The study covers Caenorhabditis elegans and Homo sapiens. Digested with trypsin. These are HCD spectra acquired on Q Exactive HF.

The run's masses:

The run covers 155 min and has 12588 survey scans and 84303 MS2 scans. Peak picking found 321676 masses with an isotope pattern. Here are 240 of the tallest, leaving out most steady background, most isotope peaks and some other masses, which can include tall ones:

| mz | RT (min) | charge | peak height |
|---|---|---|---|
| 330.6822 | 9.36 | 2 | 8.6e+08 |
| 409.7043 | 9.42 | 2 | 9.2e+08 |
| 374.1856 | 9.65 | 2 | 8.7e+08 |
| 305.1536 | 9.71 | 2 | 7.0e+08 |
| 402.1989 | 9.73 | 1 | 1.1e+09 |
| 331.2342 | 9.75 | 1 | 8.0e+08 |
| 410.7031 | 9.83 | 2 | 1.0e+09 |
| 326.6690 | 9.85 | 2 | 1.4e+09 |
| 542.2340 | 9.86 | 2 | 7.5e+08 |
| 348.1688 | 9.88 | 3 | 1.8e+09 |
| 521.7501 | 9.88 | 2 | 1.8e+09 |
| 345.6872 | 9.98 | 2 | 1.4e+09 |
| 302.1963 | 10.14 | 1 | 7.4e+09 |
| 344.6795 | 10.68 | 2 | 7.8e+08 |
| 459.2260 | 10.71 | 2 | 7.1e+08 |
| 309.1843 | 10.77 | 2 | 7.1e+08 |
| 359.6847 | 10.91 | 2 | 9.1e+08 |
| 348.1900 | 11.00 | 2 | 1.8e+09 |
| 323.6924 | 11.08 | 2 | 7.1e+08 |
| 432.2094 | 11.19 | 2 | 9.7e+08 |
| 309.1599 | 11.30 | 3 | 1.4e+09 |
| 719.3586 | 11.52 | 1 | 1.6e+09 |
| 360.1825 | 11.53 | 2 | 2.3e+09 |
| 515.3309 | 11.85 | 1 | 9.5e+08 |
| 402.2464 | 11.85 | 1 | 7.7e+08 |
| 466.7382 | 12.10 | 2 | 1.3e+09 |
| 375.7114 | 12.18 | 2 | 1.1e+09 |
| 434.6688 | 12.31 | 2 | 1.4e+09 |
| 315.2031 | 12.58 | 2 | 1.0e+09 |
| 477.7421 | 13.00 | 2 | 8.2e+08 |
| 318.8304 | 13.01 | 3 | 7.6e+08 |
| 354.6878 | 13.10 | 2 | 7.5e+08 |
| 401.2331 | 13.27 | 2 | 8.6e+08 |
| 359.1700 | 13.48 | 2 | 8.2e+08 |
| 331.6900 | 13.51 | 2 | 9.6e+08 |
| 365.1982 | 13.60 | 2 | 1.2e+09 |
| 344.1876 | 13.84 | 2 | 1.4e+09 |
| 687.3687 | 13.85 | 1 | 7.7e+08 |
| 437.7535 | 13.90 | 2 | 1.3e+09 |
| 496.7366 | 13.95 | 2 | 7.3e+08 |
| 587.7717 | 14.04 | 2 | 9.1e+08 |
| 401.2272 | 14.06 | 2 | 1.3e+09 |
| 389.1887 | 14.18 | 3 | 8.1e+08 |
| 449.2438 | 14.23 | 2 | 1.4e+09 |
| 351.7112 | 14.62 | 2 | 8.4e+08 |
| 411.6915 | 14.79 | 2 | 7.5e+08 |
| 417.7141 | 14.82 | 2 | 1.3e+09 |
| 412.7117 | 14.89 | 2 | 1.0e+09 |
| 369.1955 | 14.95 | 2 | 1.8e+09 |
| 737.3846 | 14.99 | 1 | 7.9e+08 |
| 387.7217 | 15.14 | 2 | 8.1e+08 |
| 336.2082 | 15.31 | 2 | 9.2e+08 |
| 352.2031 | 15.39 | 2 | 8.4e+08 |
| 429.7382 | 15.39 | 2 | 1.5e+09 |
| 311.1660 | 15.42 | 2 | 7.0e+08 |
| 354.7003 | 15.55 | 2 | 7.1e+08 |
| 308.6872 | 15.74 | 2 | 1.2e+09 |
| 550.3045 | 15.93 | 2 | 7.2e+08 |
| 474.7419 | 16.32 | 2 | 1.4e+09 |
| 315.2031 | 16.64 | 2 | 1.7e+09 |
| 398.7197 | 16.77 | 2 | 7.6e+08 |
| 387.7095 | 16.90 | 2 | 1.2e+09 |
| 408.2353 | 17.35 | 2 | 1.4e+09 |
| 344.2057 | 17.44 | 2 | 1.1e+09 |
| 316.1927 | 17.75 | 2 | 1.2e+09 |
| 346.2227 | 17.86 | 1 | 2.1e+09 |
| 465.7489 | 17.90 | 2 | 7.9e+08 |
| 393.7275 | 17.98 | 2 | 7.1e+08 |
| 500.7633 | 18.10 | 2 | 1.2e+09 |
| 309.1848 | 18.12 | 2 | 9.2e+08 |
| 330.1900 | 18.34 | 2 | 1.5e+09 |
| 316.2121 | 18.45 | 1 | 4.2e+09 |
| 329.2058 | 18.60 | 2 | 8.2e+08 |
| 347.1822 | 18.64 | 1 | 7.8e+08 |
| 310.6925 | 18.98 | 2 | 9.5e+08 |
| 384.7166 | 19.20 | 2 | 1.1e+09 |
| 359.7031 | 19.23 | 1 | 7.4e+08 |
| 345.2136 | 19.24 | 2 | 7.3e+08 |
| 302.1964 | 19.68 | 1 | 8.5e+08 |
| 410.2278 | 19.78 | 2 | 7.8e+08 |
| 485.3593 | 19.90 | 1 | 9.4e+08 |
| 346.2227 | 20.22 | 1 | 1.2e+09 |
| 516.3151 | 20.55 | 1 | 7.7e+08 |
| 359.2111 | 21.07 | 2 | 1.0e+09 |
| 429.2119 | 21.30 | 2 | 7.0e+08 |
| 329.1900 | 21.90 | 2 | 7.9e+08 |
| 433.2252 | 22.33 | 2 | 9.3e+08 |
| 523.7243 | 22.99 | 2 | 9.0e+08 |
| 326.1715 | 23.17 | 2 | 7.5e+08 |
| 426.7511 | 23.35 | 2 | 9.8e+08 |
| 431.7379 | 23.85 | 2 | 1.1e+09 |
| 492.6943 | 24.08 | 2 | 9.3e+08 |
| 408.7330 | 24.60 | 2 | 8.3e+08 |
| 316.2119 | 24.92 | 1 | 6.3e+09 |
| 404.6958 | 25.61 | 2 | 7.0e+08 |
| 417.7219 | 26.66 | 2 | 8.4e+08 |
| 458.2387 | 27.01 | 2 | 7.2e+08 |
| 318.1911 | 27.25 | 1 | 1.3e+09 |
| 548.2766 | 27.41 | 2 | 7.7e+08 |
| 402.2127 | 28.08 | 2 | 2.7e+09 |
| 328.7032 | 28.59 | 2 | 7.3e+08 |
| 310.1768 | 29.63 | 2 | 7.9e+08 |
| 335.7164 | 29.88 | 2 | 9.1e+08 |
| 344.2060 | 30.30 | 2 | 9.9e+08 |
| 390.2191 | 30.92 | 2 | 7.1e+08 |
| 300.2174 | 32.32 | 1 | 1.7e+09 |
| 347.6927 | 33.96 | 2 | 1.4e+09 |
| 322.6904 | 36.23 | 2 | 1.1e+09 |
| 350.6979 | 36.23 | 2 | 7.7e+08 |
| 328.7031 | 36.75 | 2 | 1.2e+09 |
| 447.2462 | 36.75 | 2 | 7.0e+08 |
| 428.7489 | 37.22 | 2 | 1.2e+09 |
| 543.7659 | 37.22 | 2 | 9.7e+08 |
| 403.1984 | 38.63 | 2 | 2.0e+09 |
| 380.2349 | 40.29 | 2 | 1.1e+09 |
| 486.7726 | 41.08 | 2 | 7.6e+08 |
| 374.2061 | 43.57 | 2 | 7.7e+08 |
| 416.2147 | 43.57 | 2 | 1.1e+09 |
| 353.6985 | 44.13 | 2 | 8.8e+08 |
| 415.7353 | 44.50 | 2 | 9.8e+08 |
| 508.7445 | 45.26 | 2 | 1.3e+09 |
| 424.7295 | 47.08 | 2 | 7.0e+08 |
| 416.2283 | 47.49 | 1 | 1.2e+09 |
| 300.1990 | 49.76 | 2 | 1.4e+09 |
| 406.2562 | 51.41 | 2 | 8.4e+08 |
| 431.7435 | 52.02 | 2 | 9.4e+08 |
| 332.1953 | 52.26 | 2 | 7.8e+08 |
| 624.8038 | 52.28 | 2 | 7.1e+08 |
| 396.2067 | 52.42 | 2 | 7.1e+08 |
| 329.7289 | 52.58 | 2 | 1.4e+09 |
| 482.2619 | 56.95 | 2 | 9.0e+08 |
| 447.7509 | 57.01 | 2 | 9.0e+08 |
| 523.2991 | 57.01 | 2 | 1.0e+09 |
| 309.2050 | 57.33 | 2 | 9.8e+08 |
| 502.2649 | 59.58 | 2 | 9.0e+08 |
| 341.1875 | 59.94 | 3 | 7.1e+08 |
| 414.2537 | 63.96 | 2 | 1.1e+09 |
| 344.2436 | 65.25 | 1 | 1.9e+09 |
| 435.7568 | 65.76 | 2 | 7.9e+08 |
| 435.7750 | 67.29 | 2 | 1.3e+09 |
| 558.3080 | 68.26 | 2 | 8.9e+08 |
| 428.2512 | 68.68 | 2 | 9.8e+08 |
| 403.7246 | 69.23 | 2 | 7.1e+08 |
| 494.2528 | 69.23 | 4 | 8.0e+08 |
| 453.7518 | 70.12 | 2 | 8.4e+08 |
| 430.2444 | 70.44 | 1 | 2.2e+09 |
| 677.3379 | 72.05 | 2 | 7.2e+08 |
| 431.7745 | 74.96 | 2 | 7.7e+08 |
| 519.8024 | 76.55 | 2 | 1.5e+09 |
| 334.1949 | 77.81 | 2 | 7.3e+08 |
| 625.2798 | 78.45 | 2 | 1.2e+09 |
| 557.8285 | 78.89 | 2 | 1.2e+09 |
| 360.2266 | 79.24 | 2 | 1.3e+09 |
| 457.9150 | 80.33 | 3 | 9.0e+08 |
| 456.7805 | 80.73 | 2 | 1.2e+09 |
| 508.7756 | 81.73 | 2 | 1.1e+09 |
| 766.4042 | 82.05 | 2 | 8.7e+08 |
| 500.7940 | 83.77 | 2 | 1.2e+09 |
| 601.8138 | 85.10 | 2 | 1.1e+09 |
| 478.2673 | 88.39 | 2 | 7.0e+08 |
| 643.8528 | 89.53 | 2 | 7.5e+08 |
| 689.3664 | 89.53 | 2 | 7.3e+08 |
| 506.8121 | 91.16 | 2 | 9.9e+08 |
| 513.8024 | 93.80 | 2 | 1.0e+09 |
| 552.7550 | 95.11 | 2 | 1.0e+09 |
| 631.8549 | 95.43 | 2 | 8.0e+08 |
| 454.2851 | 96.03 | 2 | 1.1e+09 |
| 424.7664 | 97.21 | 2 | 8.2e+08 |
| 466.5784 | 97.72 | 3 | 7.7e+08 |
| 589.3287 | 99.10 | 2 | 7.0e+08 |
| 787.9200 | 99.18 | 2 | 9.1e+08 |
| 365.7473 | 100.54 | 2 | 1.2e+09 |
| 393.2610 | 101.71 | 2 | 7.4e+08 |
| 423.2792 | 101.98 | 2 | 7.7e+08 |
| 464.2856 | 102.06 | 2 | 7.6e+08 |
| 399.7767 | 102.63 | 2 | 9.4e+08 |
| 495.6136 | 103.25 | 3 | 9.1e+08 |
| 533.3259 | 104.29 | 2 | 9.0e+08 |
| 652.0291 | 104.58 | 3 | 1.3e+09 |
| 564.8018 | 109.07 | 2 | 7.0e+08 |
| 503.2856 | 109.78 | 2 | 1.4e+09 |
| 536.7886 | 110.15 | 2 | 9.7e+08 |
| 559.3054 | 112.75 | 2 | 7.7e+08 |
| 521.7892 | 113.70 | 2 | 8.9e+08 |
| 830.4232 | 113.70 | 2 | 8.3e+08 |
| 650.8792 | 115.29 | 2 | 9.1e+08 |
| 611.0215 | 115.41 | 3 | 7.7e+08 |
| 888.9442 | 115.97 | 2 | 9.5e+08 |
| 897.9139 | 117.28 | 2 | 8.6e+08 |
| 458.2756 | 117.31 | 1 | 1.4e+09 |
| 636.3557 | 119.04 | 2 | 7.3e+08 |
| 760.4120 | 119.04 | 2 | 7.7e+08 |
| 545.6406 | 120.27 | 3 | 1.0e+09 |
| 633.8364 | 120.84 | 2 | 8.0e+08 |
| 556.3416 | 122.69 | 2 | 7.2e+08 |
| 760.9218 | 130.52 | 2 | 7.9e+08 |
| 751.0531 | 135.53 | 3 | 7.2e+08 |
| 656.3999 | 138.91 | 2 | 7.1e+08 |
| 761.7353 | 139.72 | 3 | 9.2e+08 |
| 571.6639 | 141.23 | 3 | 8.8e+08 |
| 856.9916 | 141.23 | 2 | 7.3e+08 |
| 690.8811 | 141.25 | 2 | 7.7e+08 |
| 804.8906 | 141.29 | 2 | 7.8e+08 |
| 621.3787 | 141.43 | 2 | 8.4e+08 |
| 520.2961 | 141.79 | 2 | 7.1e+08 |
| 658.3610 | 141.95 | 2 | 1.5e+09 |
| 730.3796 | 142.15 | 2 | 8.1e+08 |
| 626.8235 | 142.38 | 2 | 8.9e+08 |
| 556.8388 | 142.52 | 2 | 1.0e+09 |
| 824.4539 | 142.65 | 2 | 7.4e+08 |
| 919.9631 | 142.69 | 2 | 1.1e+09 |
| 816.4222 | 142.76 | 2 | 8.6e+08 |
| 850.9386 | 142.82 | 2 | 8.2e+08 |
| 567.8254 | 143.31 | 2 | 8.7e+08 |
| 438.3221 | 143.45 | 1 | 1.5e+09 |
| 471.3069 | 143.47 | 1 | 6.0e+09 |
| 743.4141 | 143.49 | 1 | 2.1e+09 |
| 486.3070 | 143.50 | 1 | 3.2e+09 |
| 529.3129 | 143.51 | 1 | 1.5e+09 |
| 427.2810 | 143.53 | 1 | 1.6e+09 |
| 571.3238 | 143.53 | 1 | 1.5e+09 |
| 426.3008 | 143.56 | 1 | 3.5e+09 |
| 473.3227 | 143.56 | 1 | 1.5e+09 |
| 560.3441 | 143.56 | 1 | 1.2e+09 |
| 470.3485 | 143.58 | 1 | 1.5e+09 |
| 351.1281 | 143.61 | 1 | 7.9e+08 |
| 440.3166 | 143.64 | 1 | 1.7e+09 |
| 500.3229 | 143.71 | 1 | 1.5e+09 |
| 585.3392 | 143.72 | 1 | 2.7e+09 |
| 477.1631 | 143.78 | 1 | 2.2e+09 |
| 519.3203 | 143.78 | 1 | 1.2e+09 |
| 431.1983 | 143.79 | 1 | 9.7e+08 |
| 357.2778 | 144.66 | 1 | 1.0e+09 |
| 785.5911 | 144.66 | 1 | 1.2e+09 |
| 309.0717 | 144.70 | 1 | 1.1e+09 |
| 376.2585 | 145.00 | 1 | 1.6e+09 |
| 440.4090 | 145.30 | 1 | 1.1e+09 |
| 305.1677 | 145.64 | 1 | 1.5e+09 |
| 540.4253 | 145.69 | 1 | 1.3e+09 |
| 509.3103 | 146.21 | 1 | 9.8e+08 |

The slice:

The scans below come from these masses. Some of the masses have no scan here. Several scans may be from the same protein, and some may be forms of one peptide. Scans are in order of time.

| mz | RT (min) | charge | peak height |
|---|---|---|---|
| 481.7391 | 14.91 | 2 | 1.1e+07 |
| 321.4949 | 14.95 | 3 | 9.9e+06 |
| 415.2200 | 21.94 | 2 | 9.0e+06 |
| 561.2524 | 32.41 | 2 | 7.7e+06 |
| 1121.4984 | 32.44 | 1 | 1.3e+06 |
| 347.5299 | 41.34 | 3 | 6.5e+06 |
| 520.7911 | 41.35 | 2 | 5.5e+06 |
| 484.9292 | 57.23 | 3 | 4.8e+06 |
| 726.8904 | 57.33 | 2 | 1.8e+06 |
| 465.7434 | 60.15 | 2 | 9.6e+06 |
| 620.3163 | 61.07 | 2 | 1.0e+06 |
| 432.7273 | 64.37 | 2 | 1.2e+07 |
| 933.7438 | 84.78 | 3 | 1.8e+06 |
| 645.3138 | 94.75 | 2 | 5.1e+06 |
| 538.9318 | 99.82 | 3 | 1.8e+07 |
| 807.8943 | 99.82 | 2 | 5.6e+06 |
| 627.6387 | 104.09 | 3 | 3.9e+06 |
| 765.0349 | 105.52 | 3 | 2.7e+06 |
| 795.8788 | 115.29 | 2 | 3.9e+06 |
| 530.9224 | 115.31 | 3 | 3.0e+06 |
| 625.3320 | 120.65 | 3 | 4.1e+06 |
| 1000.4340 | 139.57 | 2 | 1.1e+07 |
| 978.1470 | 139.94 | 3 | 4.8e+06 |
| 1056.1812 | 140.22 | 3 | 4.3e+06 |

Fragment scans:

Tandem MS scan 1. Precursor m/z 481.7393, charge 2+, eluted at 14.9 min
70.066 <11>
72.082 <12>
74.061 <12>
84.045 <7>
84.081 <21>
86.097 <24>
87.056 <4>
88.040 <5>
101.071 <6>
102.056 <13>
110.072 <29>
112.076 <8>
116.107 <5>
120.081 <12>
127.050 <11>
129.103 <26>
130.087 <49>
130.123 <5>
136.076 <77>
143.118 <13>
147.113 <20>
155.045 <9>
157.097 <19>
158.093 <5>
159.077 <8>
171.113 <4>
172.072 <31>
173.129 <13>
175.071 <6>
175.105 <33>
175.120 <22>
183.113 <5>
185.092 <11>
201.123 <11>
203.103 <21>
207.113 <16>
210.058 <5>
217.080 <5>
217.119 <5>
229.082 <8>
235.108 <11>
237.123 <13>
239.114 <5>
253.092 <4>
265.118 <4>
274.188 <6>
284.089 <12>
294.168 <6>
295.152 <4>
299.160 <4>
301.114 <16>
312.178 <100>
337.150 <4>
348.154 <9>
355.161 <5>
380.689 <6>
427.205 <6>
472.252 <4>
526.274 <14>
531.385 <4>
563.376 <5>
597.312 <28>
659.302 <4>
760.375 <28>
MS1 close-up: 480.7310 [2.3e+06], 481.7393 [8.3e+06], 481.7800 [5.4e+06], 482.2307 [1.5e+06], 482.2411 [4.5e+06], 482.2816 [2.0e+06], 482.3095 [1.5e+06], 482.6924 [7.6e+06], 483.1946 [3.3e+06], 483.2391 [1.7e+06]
Likeliest peptide: TTYAVDHR [0.99]
From: UDP-Glucose Glycoprotein glucosylTransferase (uggt-1, Q9GPA0)
Ions assigned: 175.12: y1; 312.18: y2; 427.21: y3; 526.27: y4; 597.31: y5; 299.16: y5 2+; 760.38: y6; 380.69: y6 2+; 203.10: b2; 158.09: y1-NH3; 294.17: y2-H2O; 295.15: y2-NH3; 185.09: b2-H2O; 348.15: b3-H2O; 74.06: a1; 143.12: int(AV-CO); 171.11: int(AV); 207.11: int(YA-CO); 235.11: int(YA); 237.12: int(TY-CO); 253.09: int(DH); 265.12: int(TY); 72.08: immonium V; 88.04: immonium D; 110.07: immonium H; 136.08: immonium Y

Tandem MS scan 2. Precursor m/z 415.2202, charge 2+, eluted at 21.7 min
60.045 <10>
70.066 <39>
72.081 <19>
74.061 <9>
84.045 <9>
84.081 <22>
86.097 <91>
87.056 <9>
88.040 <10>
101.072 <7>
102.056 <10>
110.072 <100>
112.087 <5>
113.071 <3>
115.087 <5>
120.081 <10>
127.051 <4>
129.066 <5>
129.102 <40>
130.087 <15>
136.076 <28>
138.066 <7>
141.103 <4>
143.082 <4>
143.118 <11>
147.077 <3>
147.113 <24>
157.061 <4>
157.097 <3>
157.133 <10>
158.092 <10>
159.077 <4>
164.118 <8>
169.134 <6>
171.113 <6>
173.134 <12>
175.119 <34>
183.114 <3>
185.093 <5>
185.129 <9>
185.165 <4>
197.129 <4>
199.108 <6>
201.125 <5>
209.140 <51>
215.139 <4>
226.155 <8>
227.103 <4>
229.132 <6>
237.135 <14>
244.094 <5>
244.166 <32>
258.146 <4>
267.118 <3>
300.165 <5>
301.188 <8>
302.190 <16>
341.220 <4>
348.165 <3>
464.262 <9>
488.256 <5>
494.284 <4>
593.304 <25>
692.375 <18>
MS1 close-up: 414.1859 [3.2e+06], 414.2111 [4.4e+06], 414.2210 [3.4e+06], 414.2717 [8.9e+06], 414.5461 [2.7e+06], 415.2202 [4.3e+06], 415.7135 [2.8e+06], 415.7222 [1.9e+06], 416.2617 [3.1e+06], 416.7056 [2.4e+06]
Likeliest peptide: HVEFAAR [0.95]
From: UDP-glucuronosyltransferase (ugt-23, Q93242)
Ions assigned: 175.12: y1; 464.26: y4; 593.30: y5; 692.38: y6; 237.14: b2; 158.09: y1-NH3; 229.13: y2-NH3; 300.17: y3-NH3; 348.17: b3-H2O; 209.14: a2; 72.08: immonium V; 84.05: immonium E-H2O; 102.06: immonium E; 110.07: immonium H; 112.09: immonium R-NH3; 120.08: immonium F

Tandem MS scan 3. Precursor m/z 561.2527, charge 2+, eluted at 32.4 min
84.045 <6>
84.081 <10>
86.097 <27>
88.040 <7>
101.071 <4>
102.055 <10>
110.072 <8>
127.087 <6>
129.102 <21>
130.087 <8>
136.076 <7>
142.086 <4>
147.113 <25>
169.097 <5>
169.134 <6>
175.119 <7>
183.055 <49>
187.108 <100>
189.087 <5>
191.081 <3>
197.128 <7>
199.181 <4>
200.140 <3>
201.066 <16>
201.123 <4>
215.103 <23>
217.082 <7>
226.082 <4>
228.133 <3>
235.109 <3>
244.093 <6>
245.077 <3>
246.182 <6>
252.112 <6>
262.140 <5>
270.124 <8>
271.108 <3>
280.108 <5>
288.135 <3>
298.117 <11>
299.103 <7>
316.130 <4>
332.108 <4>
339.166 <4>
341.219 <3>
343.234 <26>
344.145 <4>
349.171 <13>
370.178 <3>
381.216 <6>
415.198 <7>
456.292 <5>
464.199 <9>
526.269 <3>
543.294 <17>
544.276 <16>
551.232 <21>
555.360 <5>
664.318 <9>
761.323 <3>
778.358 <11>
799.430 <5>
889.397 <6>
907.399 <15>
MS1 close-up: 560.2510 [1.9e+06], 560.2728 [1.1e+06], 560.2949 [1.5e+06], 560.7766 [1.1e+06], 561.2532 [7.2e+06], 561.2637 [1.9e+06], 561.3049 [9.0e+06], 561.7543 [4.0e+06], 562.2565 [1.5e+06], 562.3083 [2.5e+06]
Likeliest peptide: DVENLSDSDK [0.99]
From: UDP-Glucose Glycoprotein glucosylTransferase (uggt-1, Q9GPA0)
Ions assigned: 147.11: y1; 262.14: y2; 349.17: y3; 464.20: y4; 551.23: y5; 664.32: y6; 778.36: y7; 907.40: y8; 215.10: b2; 344.15: b3; 129.10: y1-H2O; 130.09: y1-NH3; 761.32: y7-NH3; 889.40: y8-H2O; 88.04: a1; 187.11: a2; 200.14: int(NL-CO); 201.12: int(LS); 226.08: int(EN-H2O); 228.13: int(NL); 244.09: int(EN); 84.05: immonium E-H2O; 84.08: immonium K-NH3; 86.10: immonium L/I; 102.06: immonium E

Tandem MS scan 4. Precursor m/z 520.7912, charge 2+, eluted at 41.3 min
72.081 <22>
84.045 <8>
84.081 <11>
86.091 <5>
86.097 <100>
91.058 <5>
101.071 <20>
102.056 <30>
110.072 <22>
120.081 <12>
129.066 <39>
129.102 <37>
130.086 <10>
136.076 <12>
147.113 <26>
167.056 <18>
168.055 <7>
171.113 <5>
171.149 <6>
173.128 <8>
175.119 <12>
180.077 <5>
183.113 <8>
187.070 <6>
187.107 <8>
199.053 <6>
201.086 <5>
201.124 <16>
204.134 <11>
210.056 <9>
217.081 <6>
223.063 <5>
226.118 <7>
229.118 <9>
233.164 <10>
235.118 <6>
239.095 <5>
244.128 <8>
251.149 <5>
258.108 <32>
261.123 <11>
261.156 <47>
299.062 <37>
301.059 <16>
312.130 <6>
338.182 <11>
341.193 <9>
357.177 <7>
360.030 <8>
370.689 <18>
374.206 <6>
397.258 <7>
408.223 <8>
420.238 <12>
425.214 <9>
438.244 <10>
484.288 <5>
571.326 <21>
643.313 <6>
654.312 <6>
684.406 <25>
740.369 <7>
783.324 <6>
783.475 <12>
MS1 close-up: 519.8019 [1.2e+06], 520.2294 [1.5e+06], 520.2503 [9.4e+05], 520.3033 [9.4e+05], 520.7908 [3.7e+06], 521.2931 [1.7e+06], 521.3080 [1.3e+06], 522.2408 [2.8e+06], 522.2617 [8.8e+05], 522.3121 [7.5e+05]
Likeliest peptide: GAEVISSHLK [0.99]
From: UDP-Glucose Glycoprotein glucosylTransferase (uggt-1, Q9GPA0)
Ions assigned: 147.11: y1; 397.26: y3; 484.29: y4; 571.33: y5; 684.41: y6; 783.48: y7; 129.07: b2; 258.11: b3; 357.18: b4; 129.10: y1-H2O; 130.09: y1-NH3; 101.07: a2; 312.13: int(SSH); 338.18: int(SHL); 425.21: int(ISSH); 72.08: immonium V; 84.05: immonium E-H2O; 84.08: immonium K-NH3; 86.10: immonium L/I; 102.06: immonium E; 110.07: immonium H

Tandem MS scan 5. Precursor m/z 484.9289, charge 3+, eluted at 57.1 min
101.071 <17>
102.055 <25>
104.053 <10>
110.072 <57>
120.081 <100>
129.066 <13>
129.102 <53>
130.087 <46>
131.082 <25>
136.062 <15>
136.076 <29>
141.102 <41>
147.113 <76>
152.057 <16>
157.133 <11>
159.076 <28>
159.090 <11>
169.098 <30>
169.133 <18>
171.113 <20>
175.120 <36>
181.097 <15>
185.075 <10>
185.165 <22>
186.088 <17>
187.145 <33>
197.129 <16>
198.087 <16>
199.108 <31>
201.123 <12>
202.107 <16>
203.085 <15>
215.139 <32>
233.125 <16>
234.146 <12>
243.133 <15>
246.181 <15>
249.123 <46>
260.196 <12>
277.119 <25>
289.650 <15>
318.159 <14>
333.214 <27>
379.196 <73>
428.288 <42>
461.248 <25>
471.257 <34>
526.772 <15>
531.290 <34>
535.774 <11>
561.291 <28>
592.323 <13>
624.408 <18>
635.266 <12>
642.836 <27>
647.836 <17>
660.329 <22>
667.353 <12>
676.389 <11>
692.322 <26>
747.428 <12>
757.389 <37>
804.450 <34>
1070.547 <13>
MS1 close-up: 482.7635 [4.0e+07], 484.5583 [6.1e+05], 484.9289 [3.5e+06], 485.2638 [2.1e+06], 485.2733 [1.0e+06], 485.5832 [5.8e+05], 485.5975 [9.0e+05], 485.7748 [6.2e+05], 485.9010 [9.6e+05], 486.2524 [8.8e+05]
Likeliest peptide: APTIEHGATLESVK [0.99]
From: Mab-21 domain-containing protein (C17H12.2, O45086)
Ions assigned: 147.11: y1; 246.18: y2; 333.21: y3; 676.39: y6; 747.43: y7; 804.45: y8; 471.26: y9 2+; 1070.55: y10; 535.77: y10 2+; 592.32: y11 2+; 642.84: y12 2+; 461.25: y13 3+; 169.10: b2; 129.10: y1-H2O; 130.09: y1-NH3; 526.77: y10-H2O 2+; 141.10: a2; 102.06: immonium E; 110.07: immonium H

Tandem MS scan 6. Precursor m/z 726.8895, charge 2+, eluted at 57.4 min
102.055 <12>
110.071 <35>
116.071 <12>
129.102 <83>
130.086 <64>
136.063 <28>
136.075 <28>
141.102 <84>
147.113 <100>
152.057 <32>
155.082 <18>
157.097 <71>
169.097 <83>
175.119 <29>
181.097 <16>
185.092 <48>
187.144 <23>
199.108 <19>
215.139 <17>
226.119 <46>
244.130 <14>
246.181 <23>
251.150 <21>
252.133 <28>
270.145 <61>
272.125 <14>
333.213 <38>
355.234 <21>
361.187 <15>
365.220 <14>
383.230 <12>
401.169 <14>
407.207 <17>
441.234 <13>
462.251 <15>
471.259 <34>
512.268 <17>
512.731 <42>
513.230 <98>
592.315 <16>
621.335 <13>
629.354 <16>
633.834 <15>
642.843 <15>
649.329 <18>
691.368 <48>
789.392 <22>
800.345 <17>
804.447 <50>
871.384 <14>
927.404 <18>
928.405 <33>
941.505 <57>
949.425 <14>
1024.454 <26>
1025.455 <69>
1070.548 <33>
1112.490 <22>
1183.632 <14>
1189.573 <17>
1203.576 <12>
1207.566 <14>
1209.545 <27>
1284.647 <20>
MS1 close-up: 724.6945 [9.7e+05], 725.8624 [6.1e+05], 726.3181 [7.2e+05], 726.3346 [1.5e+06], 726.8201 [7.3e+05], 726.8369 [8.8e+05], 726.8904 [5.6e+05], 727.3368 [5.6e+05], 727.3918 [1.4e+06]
The same neutral mass as scan 5, at another charge and at about the same time. Recurring here: that scan's y1, y2, y3, y8, y9 2+, y10, y11 2+ and y12 2+.
Likeliest peptide: APTIEHGATLESVK [0.99]
From: Mab-21 domain-containing protein (C17H12.2, O45086)
Ions assigned: 147.11: y1; 246.18: y2; 333.21: y3; 462.25: y4; 804.45: y8; 941.51: y9; 471.26: y9 2+; 1070.55: y10; 1183.63: y11; 592.32: y11 2+; 642.84: y12 2+; 691.37: y13 2+; 169.10: b2; 270.15: b3; 383.23: b4; 512.27: b5; 649.33: b6; 129.10: y1-H2O; 130.09: y1-NH3; 633.83: y12-H2O 2+; 252.13: b3-H2O; 365.22: b4-H2O; 1189.57: b12-H2O; 141.10: a2; 355.23: a4; 621.34: a6; 181.10: int(PT-H2O); 187.14: int(TI-CO); 199.11: int(PT); 215.14: int(TI); 441.23: int(PTIE); 102.06: immonium E; 110.07: immonium H

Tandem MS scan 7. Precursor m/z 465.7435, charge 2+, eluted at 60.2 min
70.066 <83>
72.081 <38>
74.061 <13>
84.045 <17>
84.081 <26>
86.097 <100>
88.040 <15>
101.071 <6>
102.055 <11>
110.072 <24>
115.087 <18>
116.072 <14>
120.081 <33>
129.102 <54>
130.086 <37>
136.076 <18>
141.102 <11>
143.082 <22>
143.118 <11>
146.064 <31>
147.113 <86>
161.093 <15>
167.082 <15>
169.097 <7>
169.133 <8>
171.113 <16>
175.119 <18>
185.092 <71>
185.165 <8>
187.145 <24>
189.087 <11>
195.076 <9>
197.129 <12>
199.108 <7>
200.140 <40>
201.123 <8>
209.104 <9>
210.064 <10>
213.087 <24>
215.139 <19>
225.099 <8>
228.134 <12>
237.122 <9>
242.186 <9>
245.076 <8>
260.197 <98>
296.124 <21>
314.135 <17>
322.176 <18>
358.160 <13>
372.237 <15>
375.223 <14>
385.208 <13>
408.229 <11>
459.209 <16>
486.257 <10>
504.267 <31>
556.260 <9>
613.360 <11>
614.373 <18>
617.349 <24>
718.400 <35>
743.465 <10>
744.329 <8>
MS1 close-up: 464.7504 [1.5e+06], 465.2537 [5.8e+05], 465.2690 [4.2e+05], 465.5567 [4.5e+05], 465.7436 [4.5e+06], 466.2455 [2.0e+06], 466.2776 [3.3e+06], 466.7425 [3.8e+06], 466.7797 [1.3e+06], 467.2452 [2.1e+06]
Likeliest peptide: DPTIEDIK [0.99]
From: UDP-Glucose Glycoprotein glucosylTransferase (uggt-1, Q9GPA0)
Ions assigned: 147.11: y1; 260.20: y2; 375.22: y3; 504.27: y4; 617.35: y5; 718.40: y6; 408.23: y7 2+; 213.09: b2; 314.14: b3; 556.26: b5; 129.10: y1-H2O; 130.09: y1-NH3; 242.19: y2-H2O; 486.26: y4-H2O; 195.08: b2-H2O; 296.12: b3-H2O; 88.04: a1; 185.09: a2; 171.11: int(PT-CO); 187.15: int(TI-CO); 197.13: int(TI-H2O); 199.11: int(PT); 215.14: int(TI); 245.08: int(ED); 358.16: int(IED); 459.21: int(TIED); 70.07: immonium P; 74.06: immonium T; 84.05: immonium E-H2O; 84.08: immonium K-NH3; 86.10: immonium L/I; 102.06: immonium E

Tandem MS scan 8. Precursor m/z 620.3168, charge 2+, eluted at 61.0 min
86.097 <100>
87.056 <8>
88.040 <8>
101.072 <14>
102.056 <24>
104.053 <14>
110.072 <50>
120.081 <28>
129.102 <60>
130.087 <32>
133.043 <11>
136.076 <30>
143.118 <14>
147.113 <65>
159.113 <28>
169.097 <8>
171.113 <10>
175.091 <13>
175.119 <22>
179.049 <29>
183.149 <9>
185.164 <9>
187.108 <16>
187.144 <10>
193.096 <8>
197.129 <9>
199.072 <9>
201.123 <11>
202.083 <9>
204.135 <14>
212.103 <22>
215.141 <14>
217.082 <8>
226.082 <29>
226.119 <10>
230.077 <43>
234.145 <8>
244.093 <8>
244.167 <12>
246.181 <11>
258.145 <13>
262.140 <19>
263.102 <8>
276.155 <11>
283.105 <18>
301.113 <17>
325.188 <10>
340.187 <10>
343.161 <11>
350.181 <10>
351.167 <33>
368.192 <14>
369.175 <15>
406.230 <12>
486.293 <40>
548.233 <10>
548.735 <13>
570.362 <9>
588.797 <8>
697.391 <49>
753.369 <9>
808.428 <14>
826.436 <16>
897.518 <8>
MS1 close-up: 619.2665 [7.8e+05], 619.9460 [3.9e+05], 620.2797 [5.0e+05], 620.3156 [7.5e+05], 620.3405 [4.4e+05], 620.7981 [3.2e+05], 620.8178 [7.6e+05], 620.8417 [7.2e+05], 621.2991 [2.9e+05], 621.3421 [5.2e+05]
Likeliest peptide: ENGLEPNPIEK [0.99]
From: Enoyl-CoA Hydratase (ech-9, O17762)
Ions assigned: 147.11: y1; 276.16: y2; 486.29: y4; 697.39: y6; 826.44: y7; 244.09: b2; 301.11: b3; 129.10: y1-H2O; 130.09: y1-NH3; 258.15: y2-H2O; 808.43: y7-H2O; 226.08: b2-H2O; 283.11: b3-H2O; 102.06: a1; 325.19: int(NPI); 340.19: int(LEP); 86.10: immonium L/I; 87.06: immonium N

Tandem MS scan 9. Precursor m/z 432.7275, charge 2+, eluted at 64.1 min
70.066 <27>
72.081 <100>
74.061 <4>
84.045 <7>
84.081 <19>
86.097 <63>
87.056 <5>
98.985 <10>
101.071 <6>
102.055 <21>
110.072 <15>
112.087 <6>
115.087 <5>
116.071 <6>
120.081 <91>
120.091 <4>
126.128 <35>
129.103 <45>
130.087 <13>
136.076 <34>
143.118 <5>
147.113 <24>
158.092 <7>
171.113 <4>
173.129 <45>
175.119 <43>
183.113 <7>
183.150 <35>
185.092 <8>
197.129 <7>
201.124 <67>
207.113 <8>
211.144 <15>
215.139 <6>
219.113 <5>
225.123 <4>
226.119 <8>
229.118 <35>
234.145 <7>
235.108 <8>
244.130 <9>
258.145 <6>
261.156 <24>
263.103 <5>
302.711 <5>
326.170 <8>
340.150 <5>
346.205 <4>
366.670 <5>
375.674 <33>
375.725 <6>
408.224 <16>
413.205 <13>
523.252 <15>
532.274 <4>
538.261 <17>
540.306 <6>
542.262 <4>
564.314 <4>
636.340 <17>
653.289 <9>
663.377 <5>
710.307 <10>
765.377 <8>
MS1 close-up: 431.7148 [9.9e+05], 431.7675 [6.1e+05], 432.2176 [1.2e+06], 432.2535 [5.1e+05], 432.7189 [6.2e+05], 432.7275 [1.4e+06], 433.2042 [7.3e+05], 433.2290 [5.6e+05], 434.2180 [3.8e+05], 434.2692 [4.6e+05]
Likeliest peptide: VEIDFNK [0.99]
From: Eukaryotic translation initiation factor 3 subunit B (eif-3.B, Q9XWI6)
Ions assigned: 147.11: y1; 261.16: y2; 408.22: y3; 523.25: y4; 636.34: y5; 765.38: y6; 229.12: b2; 129.10: y1-H2O; 130.09: y1-NH3; 244.13: y2-NH3; 201.12: a2; 235.11: int(DF-CO); 263.10: int(DF); 72.08: immonium V; 84.05: immonium E-H2O; 84.08: immonium K-NH3; 86.10: immonium L/I; 87.06: immonium N; 102.06: immonium E; 120.08: immonium F

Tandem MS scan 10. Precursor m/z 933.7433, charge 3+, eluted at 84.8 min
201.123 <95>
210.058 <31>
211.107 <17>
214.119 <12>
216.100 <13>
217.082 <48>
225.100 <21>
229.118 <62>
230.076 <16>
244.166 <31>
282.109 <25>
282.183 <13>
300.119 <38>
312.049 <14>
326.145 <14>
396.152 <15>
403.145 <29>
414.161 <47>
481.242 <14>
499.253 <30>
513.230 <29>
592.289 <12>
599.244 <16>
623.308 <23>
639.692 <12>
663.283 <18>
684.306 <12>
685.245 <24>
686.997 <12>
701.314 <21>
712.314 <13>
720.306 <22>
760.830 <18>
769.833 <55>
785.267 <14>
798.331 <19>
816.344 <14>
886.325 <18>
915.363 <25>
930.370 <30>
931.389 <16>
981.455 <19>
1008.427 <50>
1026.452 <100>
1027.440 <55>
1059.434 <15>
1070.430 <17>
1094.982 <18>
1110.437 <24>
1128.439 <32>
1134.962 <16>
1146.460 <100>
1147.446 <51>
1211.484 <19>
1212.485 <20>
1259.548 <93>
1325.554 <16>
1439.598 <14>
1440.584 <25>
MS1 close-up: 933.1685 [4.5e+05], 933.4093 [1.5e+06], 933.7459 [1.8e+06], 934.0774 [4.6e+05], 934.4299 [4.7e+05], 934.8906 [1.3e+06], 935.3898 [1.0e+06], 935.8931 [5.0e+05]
Likeliest peptide: EVISGHSSDNPSDNVISENDDSHTEL via the M+2 peak [0.90]
From: UDP-Glucose Glycoprotein glucosylTransferase (uggt-1, Q9GPA0)
Ions assigned: 499.25: y4; 701.31: y6; 816.34: y7; 930.37: y8; 1059.43: y9; 1146.46: y10; 1259.55: y11; 229.12: b2; 623.31: b6; 1026.45: b10; 1325.55: b13; 663.28: b13 2+; 1439.60: b14; 720.31: b14 2+; 769.83: b15 2+; 481.24: y4-H2O; 798.33: y7-H2O; 1128.44: y10-H2O; 211.11: b2-H2O; 1008.43: b10-H2O; 760.83: b15-H2O 2+; 201.12: a2; 214.12: int(NV); 217.08: int(SE); 225.10: int(HS); 230.08: int(DN); 282.11: int(PSD-H2O); 300.12: int(PSD); 326.15: int(SHT); 414.16: int(SDNP); 513.23: int(PSDNV)

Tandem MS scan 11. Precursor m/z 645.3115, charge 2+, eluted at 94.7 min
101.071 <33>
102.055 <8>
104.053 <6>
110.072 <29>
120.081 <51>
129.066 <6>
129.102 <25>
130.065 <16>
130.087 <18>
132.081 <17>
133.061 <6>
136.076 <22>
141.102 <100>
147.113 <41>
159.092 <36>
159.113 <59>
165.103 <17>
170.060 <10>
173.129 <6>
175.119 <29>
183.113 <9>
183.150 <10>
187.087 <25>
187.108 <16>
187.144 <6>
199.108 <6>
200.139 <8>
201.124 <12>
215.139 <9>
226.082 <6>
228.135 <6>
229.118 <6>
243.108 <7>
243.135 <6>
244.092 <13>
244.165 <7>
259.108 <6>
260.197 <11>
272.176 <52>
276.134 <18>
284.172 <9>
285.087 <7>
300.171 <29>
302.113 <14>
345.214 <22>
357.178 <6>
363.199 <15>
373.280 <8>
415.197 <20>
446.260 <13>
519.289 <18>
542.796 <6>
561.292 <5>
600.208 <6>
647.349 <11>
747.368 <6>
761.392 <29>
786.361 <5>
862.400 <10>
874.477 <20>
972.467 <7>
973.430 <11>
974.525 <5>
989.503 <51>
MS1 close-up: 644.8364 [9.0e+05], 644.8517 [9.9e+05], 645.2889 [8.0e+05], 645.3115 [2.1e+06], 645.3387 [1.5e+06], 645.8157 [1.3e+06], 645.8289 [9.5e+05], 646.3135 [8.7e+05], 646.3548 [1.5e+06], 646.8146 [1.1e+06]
Likeliest peptide: LWQDWDTPTK [0.99]
From: Mab-21 domain-containing protein (C17H12.2, O45086)
Ions assigned: 147.11: y1; 345.21: y3; 446.26: y4; 561.29: y5; 747.37: y6; 862.40: y7; 300.17: b2; 129.10: y1-H2O; 130.09: y1-NH3; 973.43: y8-NH3; 272.18: a2; 101.07: immonium Q; 159.09: immonium W
Further peaks fit a co-eluting peptide: LWDLNQGVSTR (2+, m/z 644.84): 175.12: y1; 363.20: y3; 415.20: b3; 519.29: y5; 647.35: y6; 761.39: y7; 874.48: y8; 989.50: y9

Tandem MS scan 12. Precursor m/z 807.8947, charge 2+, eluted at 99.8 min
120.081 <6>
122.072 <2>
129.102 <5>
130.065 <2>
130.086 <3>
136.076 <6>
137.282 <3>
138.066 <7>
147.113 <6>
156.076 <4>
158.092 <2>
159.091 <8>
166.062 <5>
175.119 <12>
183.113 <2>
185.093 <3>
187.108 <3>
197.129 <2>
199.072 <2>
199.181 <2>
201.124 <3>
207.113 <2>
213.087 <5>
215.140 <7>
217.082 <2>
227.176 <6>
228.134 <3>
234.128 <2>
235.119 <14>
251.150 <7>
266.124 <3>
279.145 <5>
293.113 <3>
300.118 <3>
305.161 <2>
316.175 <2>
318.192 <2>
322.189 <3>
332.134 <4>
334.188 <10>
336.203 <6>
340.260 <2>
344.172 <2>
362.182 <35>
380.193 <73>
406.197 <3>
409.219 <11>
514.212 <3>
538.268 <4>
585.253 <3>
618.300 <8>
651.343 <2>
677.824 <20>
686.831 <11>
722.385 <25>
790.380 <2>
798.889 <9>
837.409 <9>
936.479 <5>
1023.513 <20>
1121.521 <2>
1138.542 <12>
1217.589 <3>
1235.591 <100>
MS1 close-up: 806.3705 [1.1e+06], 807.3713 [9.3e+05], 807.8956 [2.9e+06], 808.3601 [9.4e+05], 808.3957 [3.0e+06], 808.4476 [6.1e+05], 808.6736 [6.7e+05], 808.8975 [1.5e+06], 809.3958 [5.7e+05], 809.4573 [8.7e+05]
Likeliest peptide: ELHPDSVDAIESFR [0.99]
From: UDP-Glucose Glycoprotein glucosylTransferase (uggt-1, Q9GPA0)
Ions assigned: 175.12: y1; 322.19: y2; 409.22: y3; 538.27: y4; 651.34: y5; 722.39: y6; 837.41: y7; 936.48: y8; 1023.51: y9; 1138.54: y10; 1235.59: y11; 618.30: y11 2+; 686.83: y12 2+; 380.19: b3; 158.09: y1-NH3; 305.16: y2-NH3; 1121.52: y10-NH3; 1217.59: y11-H2O; 677.82: y12-H2O 2+; 362.18: b3-H2O; 215.14: a2; 798.89: parent-H2O 2+; 185.09: int(PD-CO); 187.11: int(SV); 199.07: int(ES-H2O); 213.09: int(PD); 217.08: int(ES); 235.12: int(HP); 251.15: int(LH); 300.12: int(PDS); 514.21: int(PDSVD); 585.25: int(PDSVDA); 120.08: immonium F

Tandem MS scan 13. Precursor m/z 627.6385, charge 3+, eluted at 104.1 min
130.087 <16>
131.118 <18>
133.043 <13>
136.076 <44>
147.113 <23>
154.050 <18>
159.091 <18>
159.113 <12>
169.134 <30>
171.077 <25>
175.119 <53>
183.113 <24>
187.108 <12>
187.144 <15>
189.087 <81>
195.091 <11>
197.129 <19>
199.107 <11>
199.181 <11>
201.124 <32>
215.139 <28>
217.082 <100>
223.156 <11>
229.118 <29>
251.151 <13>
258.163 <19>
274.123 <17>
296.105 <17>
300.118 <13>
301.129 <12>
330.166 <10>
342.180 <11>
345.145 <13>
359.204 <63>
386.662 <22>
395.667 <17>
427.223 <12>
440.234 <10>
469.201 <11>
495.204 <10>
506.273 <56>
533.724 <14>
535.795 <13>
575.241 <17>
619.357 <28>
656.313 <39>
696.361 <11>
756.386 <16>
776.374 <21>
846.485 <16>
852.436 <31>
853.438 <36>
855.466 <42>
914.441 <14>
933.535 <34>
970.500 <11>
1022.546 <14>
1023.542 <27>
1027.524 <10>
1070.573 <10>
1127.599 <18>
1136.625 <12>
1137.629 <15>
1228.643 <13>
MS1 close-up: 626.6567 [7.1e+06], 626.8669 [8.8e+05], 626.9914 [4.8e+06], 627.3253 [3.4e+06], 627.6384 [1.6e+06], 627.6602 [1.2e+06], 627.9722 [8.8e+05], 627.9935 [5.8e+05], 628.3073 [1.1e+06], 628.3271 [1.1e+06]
Likeliest peptide: SELC[Carbamidomethyl]YTGHSNLLFPSR [0.99]
From: Mab-21 domain-containing protein (C17H12.2, O45086)
Ions assigned: 175.12: y1; 359.20: y3; 506.27: y4; 619.36: y5; 846.49: y7; 1070.57: y9; 535.80: y9 2+; 1127.60: y10; 1228.64: y11; 696.36: y12 2+; 776.37: y13 2+; 217.08: b2; 330.17: b3; 575.24: b10 2+; 342.18: y3-NH3; 189.09: a2; 133.04: immonium C(cam); 136.08: immonium Y
Further peaks fit a co-eluting peptide: LDVDYHIGLPVSEQHR (3+, m/z 626.66): 229.12: b2; 440.23: y3; 656.31: y5; 852.44: y7; 1022.55: y9

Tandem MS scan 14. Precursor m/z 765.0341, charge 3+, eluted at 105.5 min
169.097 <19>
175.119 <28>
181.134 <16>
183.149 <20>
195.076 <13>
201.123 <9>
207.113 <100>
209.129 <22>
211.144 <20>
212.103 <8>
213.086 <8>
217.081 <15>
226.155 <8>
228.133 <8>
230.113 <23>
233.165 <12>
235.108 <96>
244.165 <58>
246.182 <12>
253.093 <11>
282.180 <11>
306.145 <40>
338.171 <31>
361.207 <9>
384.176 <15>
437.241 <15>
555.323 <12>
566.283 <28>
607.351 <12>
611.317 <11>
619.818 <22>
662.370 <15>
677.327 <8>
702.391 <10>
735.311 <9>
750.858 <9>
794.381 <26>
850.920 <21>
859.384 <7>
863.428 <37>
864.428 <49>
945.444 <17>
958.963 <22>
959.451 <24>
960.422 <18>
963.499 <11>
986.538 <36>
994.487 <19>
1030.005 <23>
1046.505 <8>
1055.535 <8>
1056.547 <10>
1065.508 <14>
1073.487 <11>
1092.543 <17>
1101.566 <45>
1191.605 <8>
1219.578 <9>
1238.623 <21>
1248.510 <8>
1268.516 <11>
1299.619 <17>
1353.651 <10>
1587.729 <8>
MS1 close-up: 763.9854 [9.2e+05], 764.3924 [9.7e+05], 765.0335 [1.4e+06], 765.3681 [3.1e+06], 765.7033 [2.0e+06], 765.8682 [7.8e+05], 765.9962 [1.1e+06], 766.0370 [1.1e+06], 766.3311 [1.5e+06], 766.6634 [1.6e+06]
Likeliest peptide: YAAASELSFDHN[Deamidated]GNLNTNVVR [0.99]
From: UDP-Glucose Glycoprotein glucosylTransferase (uggt-1, Q9GPA0)
Ions assigned: 175.12: y1; 702.39: y6; 986.54: y9; 1101.57: y10; 1238.62: y11; 619.82: y11 2+; 1353.65: y12; 677.33: y12 2+; 750.86: y13 2+; 1587.73: y14; 794.38: y14 2+; 850.92: y15 2+; 958.96: y17 2+; 994.49: y18 2+; 1030.01: y19 2+; 1065.51: y20 2+; 235.11: b2; 306.15: b3; 207.11: a2; 201.12: int(LS); 212.10: int(AAS-H2O); 217.08: int(SE); 228.13: int(NL); 230.11: int(AAS); 253.09: int(DH)

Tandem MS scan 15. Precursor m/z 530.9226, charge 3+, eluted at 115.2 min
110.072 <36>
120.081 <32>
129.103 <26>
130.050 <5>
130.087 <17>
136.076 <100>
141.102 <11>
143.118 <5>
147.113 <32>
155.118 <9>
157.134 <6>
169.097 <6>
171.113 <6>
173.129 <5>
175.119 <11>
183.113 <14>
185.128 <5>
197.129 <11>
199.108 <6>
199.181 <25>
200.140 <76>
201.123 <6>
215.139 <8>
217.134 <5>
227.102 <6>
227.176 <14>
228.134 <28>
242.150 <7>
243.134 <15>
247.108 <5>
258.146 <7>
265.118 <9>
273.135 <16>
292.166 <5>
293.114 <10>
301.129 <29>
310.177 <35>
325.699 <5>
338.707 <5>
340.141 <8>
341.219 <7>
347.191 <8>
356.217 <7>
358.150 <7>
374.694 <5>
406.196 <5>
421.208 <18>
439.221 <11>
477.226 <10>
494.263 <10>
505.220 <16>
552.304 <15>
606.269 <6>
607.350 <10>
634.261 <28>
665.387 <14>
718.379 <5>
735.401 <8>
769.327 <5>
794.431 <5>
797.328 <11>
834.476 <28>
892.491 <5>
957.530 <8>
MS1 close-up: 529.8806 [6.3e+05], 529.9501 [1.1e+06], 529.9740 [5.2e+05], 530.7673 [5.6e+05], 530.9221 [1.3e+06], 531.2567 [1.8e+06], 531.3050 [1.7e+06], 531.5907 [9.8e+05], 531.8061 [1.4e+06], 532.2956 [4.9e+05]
Likeliest peptide: HYGFEYELIEYK [0.99]
From: UDP-Glucose Glycoprotein glucosylTransferase (uggt-1, Q9GPA0)
Ions assigned: 147.11: y1; 310.18: y2; 439.22: y3; 552.30: y4; 665.39: y5; 794.43: y6; 301.13: b2; 358.15: b3; 505.22: b4; 634.26: b5; 797.33: b6; 129.10: y1-H2O; 130.09: y1-NH3; 292.17: y2-H2O; 421.21: y3-H2O; 340.14: b3-H2O; 273.14: a2; 477.23: a4; 606.27: a5; 769.33: a6; 199.18: int(LI-CO); 215.14: int(EL-CO); 227.18: int(LI); 243.13: int(EL); 265.12: int(EY-CO); 293.11: int(EY); 356.22: int(ELI); 406.20: int(YEL); 110.07: immonium H; 120.08: immonium F; 136.08: immonium Y

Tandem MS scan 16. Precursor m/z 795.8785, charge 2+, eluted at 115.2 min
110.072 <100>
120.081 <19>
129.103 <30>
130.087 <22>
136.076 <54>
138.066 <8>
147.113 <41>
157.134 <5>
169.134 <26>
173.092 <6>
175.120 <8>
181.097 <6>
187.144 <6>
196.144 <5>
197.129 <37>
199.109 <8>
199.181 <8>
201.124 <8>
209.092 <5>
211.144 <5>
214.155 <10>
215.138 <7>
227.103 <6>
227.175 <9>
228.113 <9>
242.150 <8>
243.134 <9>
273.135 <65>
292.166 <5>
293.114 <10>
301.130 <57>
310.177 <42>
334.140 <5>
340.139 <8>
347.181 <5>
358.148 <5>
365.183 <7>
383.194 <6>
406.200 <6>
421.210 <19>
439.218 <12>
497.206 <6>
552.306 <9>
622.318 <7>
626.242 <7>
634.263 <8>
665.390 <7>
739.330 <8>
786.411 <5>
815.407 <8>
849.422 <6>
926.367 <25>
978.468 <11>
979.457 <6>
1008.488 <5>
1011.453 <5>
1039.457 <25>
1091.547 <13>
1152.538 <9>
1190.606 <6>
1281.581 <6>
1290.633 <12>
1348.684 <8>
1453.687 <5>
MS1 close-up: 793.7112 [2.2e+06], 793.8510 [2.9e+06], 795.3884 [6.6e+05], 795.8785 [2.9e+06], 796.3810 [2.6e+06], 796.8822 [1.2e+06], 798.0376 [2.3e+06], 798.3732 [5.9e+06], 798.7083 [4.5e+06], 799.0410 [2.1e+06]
The same neutral mass as scan 15, in a different charge state and at about the same time. Shared peaks include scan 15's b2, b3, b5, y1, y2, y3, y4 and y5.
Likeliest peptide: HYGFEYELIEYK [0.99]
From: UDP-Glucose Glycoprotein glucosylTransferase (uggt-1, Q9GPA0)
Ions assigned: 147.11: y1; 310.18: y2; 439.22: y3; 552.31: y4; 665.39: y5; 1290.63: y10; 1453.69: y11; 301.13: b2; 358.15: b3; 634.26: b5; 926.37: b7; 1039.46: b8; 1152.54: b9; 1281.58: b10; 129.10: y1-H2O; 130.09: y1-NH3; 292.17: y2-H2O; 421.21: y3-H2O; 340.14: b3-H2O; 273.14: a2; 1011.45: a8; 199.18: int(LI-CO); 215.14: int(EL-CO); 227.18: int(LI); 243.13: int(EL); 293.11: int(EY); 334.14: int(GFE); 406.20: int(YEL); 497.21: int(YGFE); 110.07: immonium H; 120.08: immonium F; 136.08: immonium Y

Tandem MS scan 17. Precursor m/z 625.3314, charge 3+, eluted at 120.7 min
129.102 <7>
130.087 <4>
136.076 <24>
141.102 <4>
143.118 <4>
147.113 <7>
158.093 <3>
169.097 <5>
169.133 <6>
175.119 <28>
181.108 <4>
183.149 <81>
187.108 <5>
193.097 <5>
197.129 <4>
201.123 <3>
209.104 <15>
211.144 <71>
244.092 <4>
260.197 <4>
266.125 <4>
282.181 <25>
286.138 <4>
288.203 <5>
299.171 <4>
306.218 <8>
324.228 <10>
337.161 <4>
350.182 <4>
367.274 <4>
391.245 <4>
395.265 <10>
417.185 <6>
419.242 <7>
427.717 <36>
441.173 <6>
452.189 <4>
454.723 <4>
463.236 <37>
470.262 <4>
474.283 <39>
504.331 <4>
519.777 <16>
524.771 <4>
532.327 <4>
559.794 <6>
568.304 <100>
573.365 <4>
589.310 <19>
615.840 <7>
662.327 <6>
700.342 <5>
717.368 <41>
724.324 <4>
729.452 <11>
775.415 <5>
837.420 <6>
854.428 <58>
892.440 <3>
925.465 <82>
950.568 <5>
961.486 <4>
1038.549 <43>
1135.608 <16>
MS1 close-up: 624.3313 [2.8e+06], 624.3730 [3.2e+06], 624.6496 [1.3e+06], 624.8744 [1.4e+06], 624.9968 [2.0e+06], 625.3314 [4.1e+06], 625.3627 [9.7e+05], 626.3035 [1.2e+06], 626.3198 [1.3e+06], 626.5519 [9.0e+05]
Likeliest peptide: TDSHPVSLSGYGVELAIK via the M+1 peak [0.80]
From: UDP-Glucose Glycoprotein glucosylTransferase (uggt-1, Q9GPA0), if the peptide is right
Ions assigned: 147.11: y1; 260.20: y2; 573.37: y5; 729.45: y7; 441.17: b4; 724.32: b7; 129.10: y1-H2O; 130.09: y1-NH3; 136.08: immonium Y

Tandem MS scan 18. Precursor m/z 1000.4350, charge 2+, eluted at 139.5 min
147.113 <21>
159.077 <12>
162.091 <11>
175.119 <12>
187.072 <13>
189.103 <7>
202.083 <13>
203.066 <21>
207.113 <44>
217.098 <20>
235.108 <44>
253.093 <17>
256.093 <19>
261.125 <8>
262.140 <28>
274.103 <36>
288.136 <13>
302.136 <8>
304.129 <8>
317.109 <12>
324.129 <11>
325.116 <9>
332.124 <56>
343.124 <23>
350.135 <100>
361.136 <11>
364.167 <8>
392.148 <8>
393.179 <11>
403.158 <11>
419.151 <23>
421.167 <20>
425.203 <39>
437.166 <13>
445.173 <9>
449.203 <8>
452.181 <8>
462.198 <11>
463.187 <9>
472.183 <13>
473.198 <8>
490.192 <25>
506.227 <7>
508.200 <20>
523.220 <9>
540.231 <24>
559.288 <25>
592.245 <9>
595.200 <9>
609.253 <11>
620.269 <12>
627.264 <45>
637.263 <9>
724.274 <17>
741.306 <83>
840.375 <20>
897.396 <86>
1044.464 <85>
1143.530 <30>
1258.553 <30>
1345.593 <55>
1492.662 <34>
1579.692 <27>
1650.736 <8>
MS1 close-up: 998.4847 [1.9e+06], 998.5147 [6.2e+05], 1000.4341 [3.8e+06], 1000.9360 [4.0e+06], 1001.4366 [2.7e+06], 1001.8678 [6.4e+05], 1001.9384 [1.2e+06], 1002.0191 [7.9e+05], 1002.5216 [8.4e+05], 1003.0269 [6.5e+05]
Likeliest peptide: FSDASFSDVFGVNSDYDK [0.99]
From: UDP-Glucose Glycoprotein glucosylTransferase (uggt-1, Q9GPA0)
Ions assigned: 147.11: y1; 262.14: y2; 425.20: y3; 540.23: y4; 627.26: y5; 741.31: y6; 840.38: y7; 897.40: y8; 1044.46: y9; 1143.53: y10; 1258.55: y11; 1345.59: y12; 1492.66: y13; 1579.69: y14; 1650.74: y15; 235.11: b2; 350.14: b3; 421.17: b4; 508.20: b5; 609.25: y5-H2O; 724.27: y6-NH3; 217.10: b2-H2O; 332.12: b3-H2O; 403.16: b4-H2O; 490.19: b5-H2O; 637.26: b6-H2O; 207.11: a2; 393.18: a4; 159.08: int(AS); 187.07: int(DA); 202.08: int(NS); 203.07: int(SD); 256.09: int(SDA-H2O); 274.10: int(SDA); 302.14: int(SDV); 317.11: int(NSD); 361.14: int(SDAS); 437.17: int(SFSD); 449.20: int(FSDV)

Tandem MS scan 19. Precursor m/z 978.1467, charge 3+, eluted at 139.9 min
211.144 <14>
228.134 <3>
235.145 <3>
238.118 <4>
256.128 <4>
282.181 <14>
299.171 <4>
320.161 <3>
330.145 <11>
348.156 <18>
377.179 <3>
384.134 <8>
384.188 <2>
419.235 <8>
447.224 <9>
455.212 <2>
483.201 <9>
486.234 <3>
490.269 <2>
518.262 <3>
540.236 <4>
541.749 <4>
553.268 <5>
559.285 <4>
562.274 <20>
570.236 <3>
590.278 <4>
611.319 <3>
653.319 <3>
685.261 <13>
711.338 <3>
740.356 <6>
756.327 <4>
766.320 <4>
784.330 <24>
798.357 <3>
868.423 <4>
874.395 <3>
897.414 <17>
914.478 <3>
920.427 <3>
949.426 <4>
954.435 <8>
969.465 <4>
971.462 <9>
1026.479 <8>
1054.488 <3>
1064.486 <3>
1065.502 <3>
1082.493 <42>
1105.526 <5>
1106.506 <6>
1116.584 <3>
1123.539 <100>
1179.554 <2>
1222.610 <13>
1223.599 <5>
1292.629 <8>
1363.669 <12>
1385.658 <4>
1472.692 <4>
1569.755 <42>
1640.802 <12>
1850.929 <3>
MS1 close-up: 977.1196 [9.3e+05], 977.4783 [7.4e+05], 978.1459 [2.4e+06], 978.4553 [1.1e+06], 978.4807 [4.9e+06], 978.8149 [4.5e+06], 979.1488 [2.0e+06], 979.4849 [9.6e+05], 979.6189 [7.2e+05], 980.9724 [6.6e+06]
Likeliest peptide: MDHVSDVLGQPIAPSYVPGTQSLYSDR [0.99]
From: UDP-glucuronosyltransferase (ugt-23, Q93242)
Ions assigned: 377.18: y3; 540.24: y4; 653.32: y5; 740.36: y6; 868.42: y7; 969.47: y8; 1026.48: y9; 1123.54: y10; 562.27: y10 2+; 1222.61: y11; 1385.66: y12; 1472.69: y13; 1569.76: y14; 1640.80: y15; 1850.93: y17; 384.13: b3; 483.20: b4; 570.24: b5; 685.26: b6; 784.33: b7; 897.41: b8; 954.44: b9; 1082.49: b10; 541.75: b10 2+; 1179.55: b11; 590.28: b11 2+; 1292.63: b12; 1363.67: b13; 1105.53: y10-H2O; 1106.51: y10-NH3; 553.27: y10-H2O 2+; 766.32: b7-H2O; 1064.49: b10-H2O; 211.14: int(PI); 238.12: int(APS-H2O); 256.13: int(APS); 282.18: int(PIA); 299.17: int(LGQ); 330.15: int(PSY-H2O); 348.16: int(PSY); 384.19: int(PGTQ); 447.22: int(PSYV)

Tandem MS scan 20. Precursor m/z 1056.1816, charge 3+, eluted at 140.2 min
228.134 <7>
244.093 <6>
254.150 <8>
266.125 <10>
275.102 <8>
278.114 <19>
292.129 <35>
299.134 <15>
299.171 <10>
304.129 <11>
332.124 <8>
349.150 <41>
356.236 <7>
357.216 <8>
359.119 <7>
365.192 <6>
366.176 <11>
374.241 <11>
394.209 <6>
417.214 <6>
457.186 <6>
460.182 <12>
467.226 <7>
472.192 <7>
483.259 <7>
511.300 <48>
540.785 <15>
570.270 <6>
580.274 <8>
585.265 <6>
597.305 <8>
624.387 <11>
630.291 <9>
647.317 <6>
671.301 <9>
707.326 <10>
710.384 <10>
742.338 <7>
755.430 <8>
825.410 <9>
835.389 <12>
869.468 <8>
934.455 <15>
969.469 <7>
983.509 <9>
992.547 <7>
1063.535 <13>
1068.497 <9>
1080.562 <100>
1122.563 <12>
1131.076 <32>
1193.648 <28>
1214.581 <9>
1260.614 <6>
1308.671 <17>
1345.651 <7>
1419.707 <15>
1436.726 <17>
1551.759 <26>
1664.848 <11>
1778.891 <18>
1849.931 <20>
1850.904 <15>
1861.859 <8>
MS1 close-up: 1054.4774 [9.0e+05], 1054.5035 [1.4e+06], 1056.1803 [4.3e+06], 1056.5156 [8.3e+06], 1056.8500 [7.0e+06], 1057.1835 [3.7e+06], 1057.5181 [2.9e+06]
Likeliest peptide: GQYQGLSGDPNSLANLDQDLPNNMIHQVK [0.99]
From: UDP-Glucose Glycoprotein glucosylTransferase (uggt-1, Q9GPA0)
Ions assigned: 374.24: y3; 511.30: y4; 624.39: y5; 755.43: y6; 869.47: y7; 983.51: y8; 1080.56: y9; 540.79: y9 2+; 1193.65: y10; 1308.67: y11; 1436.73: y12; 1551.76: y13; 1664.85: y14; 1778.89: y15; 1849.93: y16; 1131.08: y20 2+; 1260.61: y23 2+; 349.15: b3; 647.32: b6; 357.22: y3-NH3; 1063.54: y9-NH3; 1419.71: y12-NH3; 1122.56: y20-NH3 2+; 332.12: b3-NH3; 460.18: b4-NH3; 630.29: b6-NH3; 228.13: int(NL); 244.09: int(DQ); 266.13: int(HQ); 292.13: int(QY); 299.13: int(PNS); 299.17: int(QGL); 359.12: int(DQD); 365.19: int(HQV); 457.19: int(PNNM); 483.26: int(PNSLA); 570.27: int(PNNMI); 707.33: int(PNNMIH)

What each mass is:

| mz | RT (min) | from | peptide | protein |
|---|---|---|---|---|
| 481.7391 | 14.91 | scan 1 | TTYAVDHR | uggt-1 |
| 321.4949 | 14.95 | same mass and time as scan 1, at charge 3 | TTYAVDHR | uggt-1 |
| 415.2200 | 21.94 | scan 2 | HVEFAAR | ugt-23 |
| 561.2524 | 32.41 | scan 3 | DVENLSDSDK | uggt-1 |
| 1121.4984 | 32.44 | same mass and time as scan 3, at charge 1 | DVENLSDSDK | uggt-1 |
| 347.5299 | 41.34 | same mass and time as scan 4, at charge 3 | GAEVISSHLK | uggt-1 |
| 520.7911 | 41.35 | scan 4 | GAEVISSHLK | uggt-1 |
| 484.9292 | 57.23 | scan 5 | APTIEHGATLESVK | C17H12.2 |
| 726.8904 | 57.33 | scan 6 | APTIEHGATLESVK | C17H12.2 |
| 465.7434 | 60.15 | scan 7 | DPTIEDIK | uggt-1 |
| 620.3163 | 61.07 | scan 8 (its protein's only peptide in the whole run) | ENGLEPNPIEK | ech-9 (rests on one peptide) |
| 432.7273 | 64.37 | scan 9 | VEIDFNK | eif-3.B |
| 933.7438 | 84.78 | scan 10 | EVISGHSSDNPSDNVISENDDSHTEL via the M+2 peak | uggt-1 |
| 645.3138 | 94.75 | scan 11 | LWQDWDTPTK | C17H12.2 |
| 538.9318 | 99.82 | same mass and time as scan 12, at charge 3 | ELHPDSVDAIESFR | uggt-1 |
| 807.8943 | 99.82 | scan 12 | ELHPDSVDAIESFR | uggt-1 |
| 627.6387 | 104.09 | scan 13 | SELC[Carbamidomethyl]YTGHSNLLFPSR | C17H12.2 |
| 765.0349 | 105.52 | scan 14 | YAAASELSFDHN[Deamidated]GNLNTNVVR | uggt-1 |
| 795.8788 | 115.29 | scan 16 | HYGFEYELIEYK | uggt-1 |
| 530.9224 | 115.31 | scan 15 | HYGFEYELIEYK | uggt-1 |
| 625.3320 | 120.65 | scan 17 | TDSHPVSLSGYGVELAIK via the M+1 peak (uncertain) | uggt-1, if the peptide is right |
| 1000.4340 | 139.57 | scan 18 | FSDASFSDVFGVNSDYDK | uggt-1 |
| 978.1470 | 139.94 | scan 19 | MDHVSDVLGQPIAPSYVPGTQSLYSDR | ugt-23 |
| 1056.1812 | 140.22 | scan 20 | GQYQGLSGDPNSLANLDQDLPNNMIHQVK | uggt-1 |

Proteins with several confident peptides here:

- Scans 1, 3, 4, 7, 10, 12, 14, 15, 16, 18 and 20: 10 peptides of UDP-Glucose Glycoprotein glucosylTransferase (uggt-1, Q9GPA0). These scans cover residues 255-268, 409-416, 544-551, 558-575, 683-692, 880-889, 997-1017, 1255-1266, 1382-1410 and 1468-1493 of its 1493 residues. Scan 17 may belong here too.
- Scans 2 and 19: 2 peptides of UDP-glucuronosyltransferase (ugt-23, Q93242). These scans cover residues 173-199 and 465-471 of its 530 residues.
- Scans 5, 6, 11 and 13: 3 peptides of Mab-21 domain-containing protein (C17H12.2, O45086). These scans cover residues 319-332 and 341-366 of its 588 residues.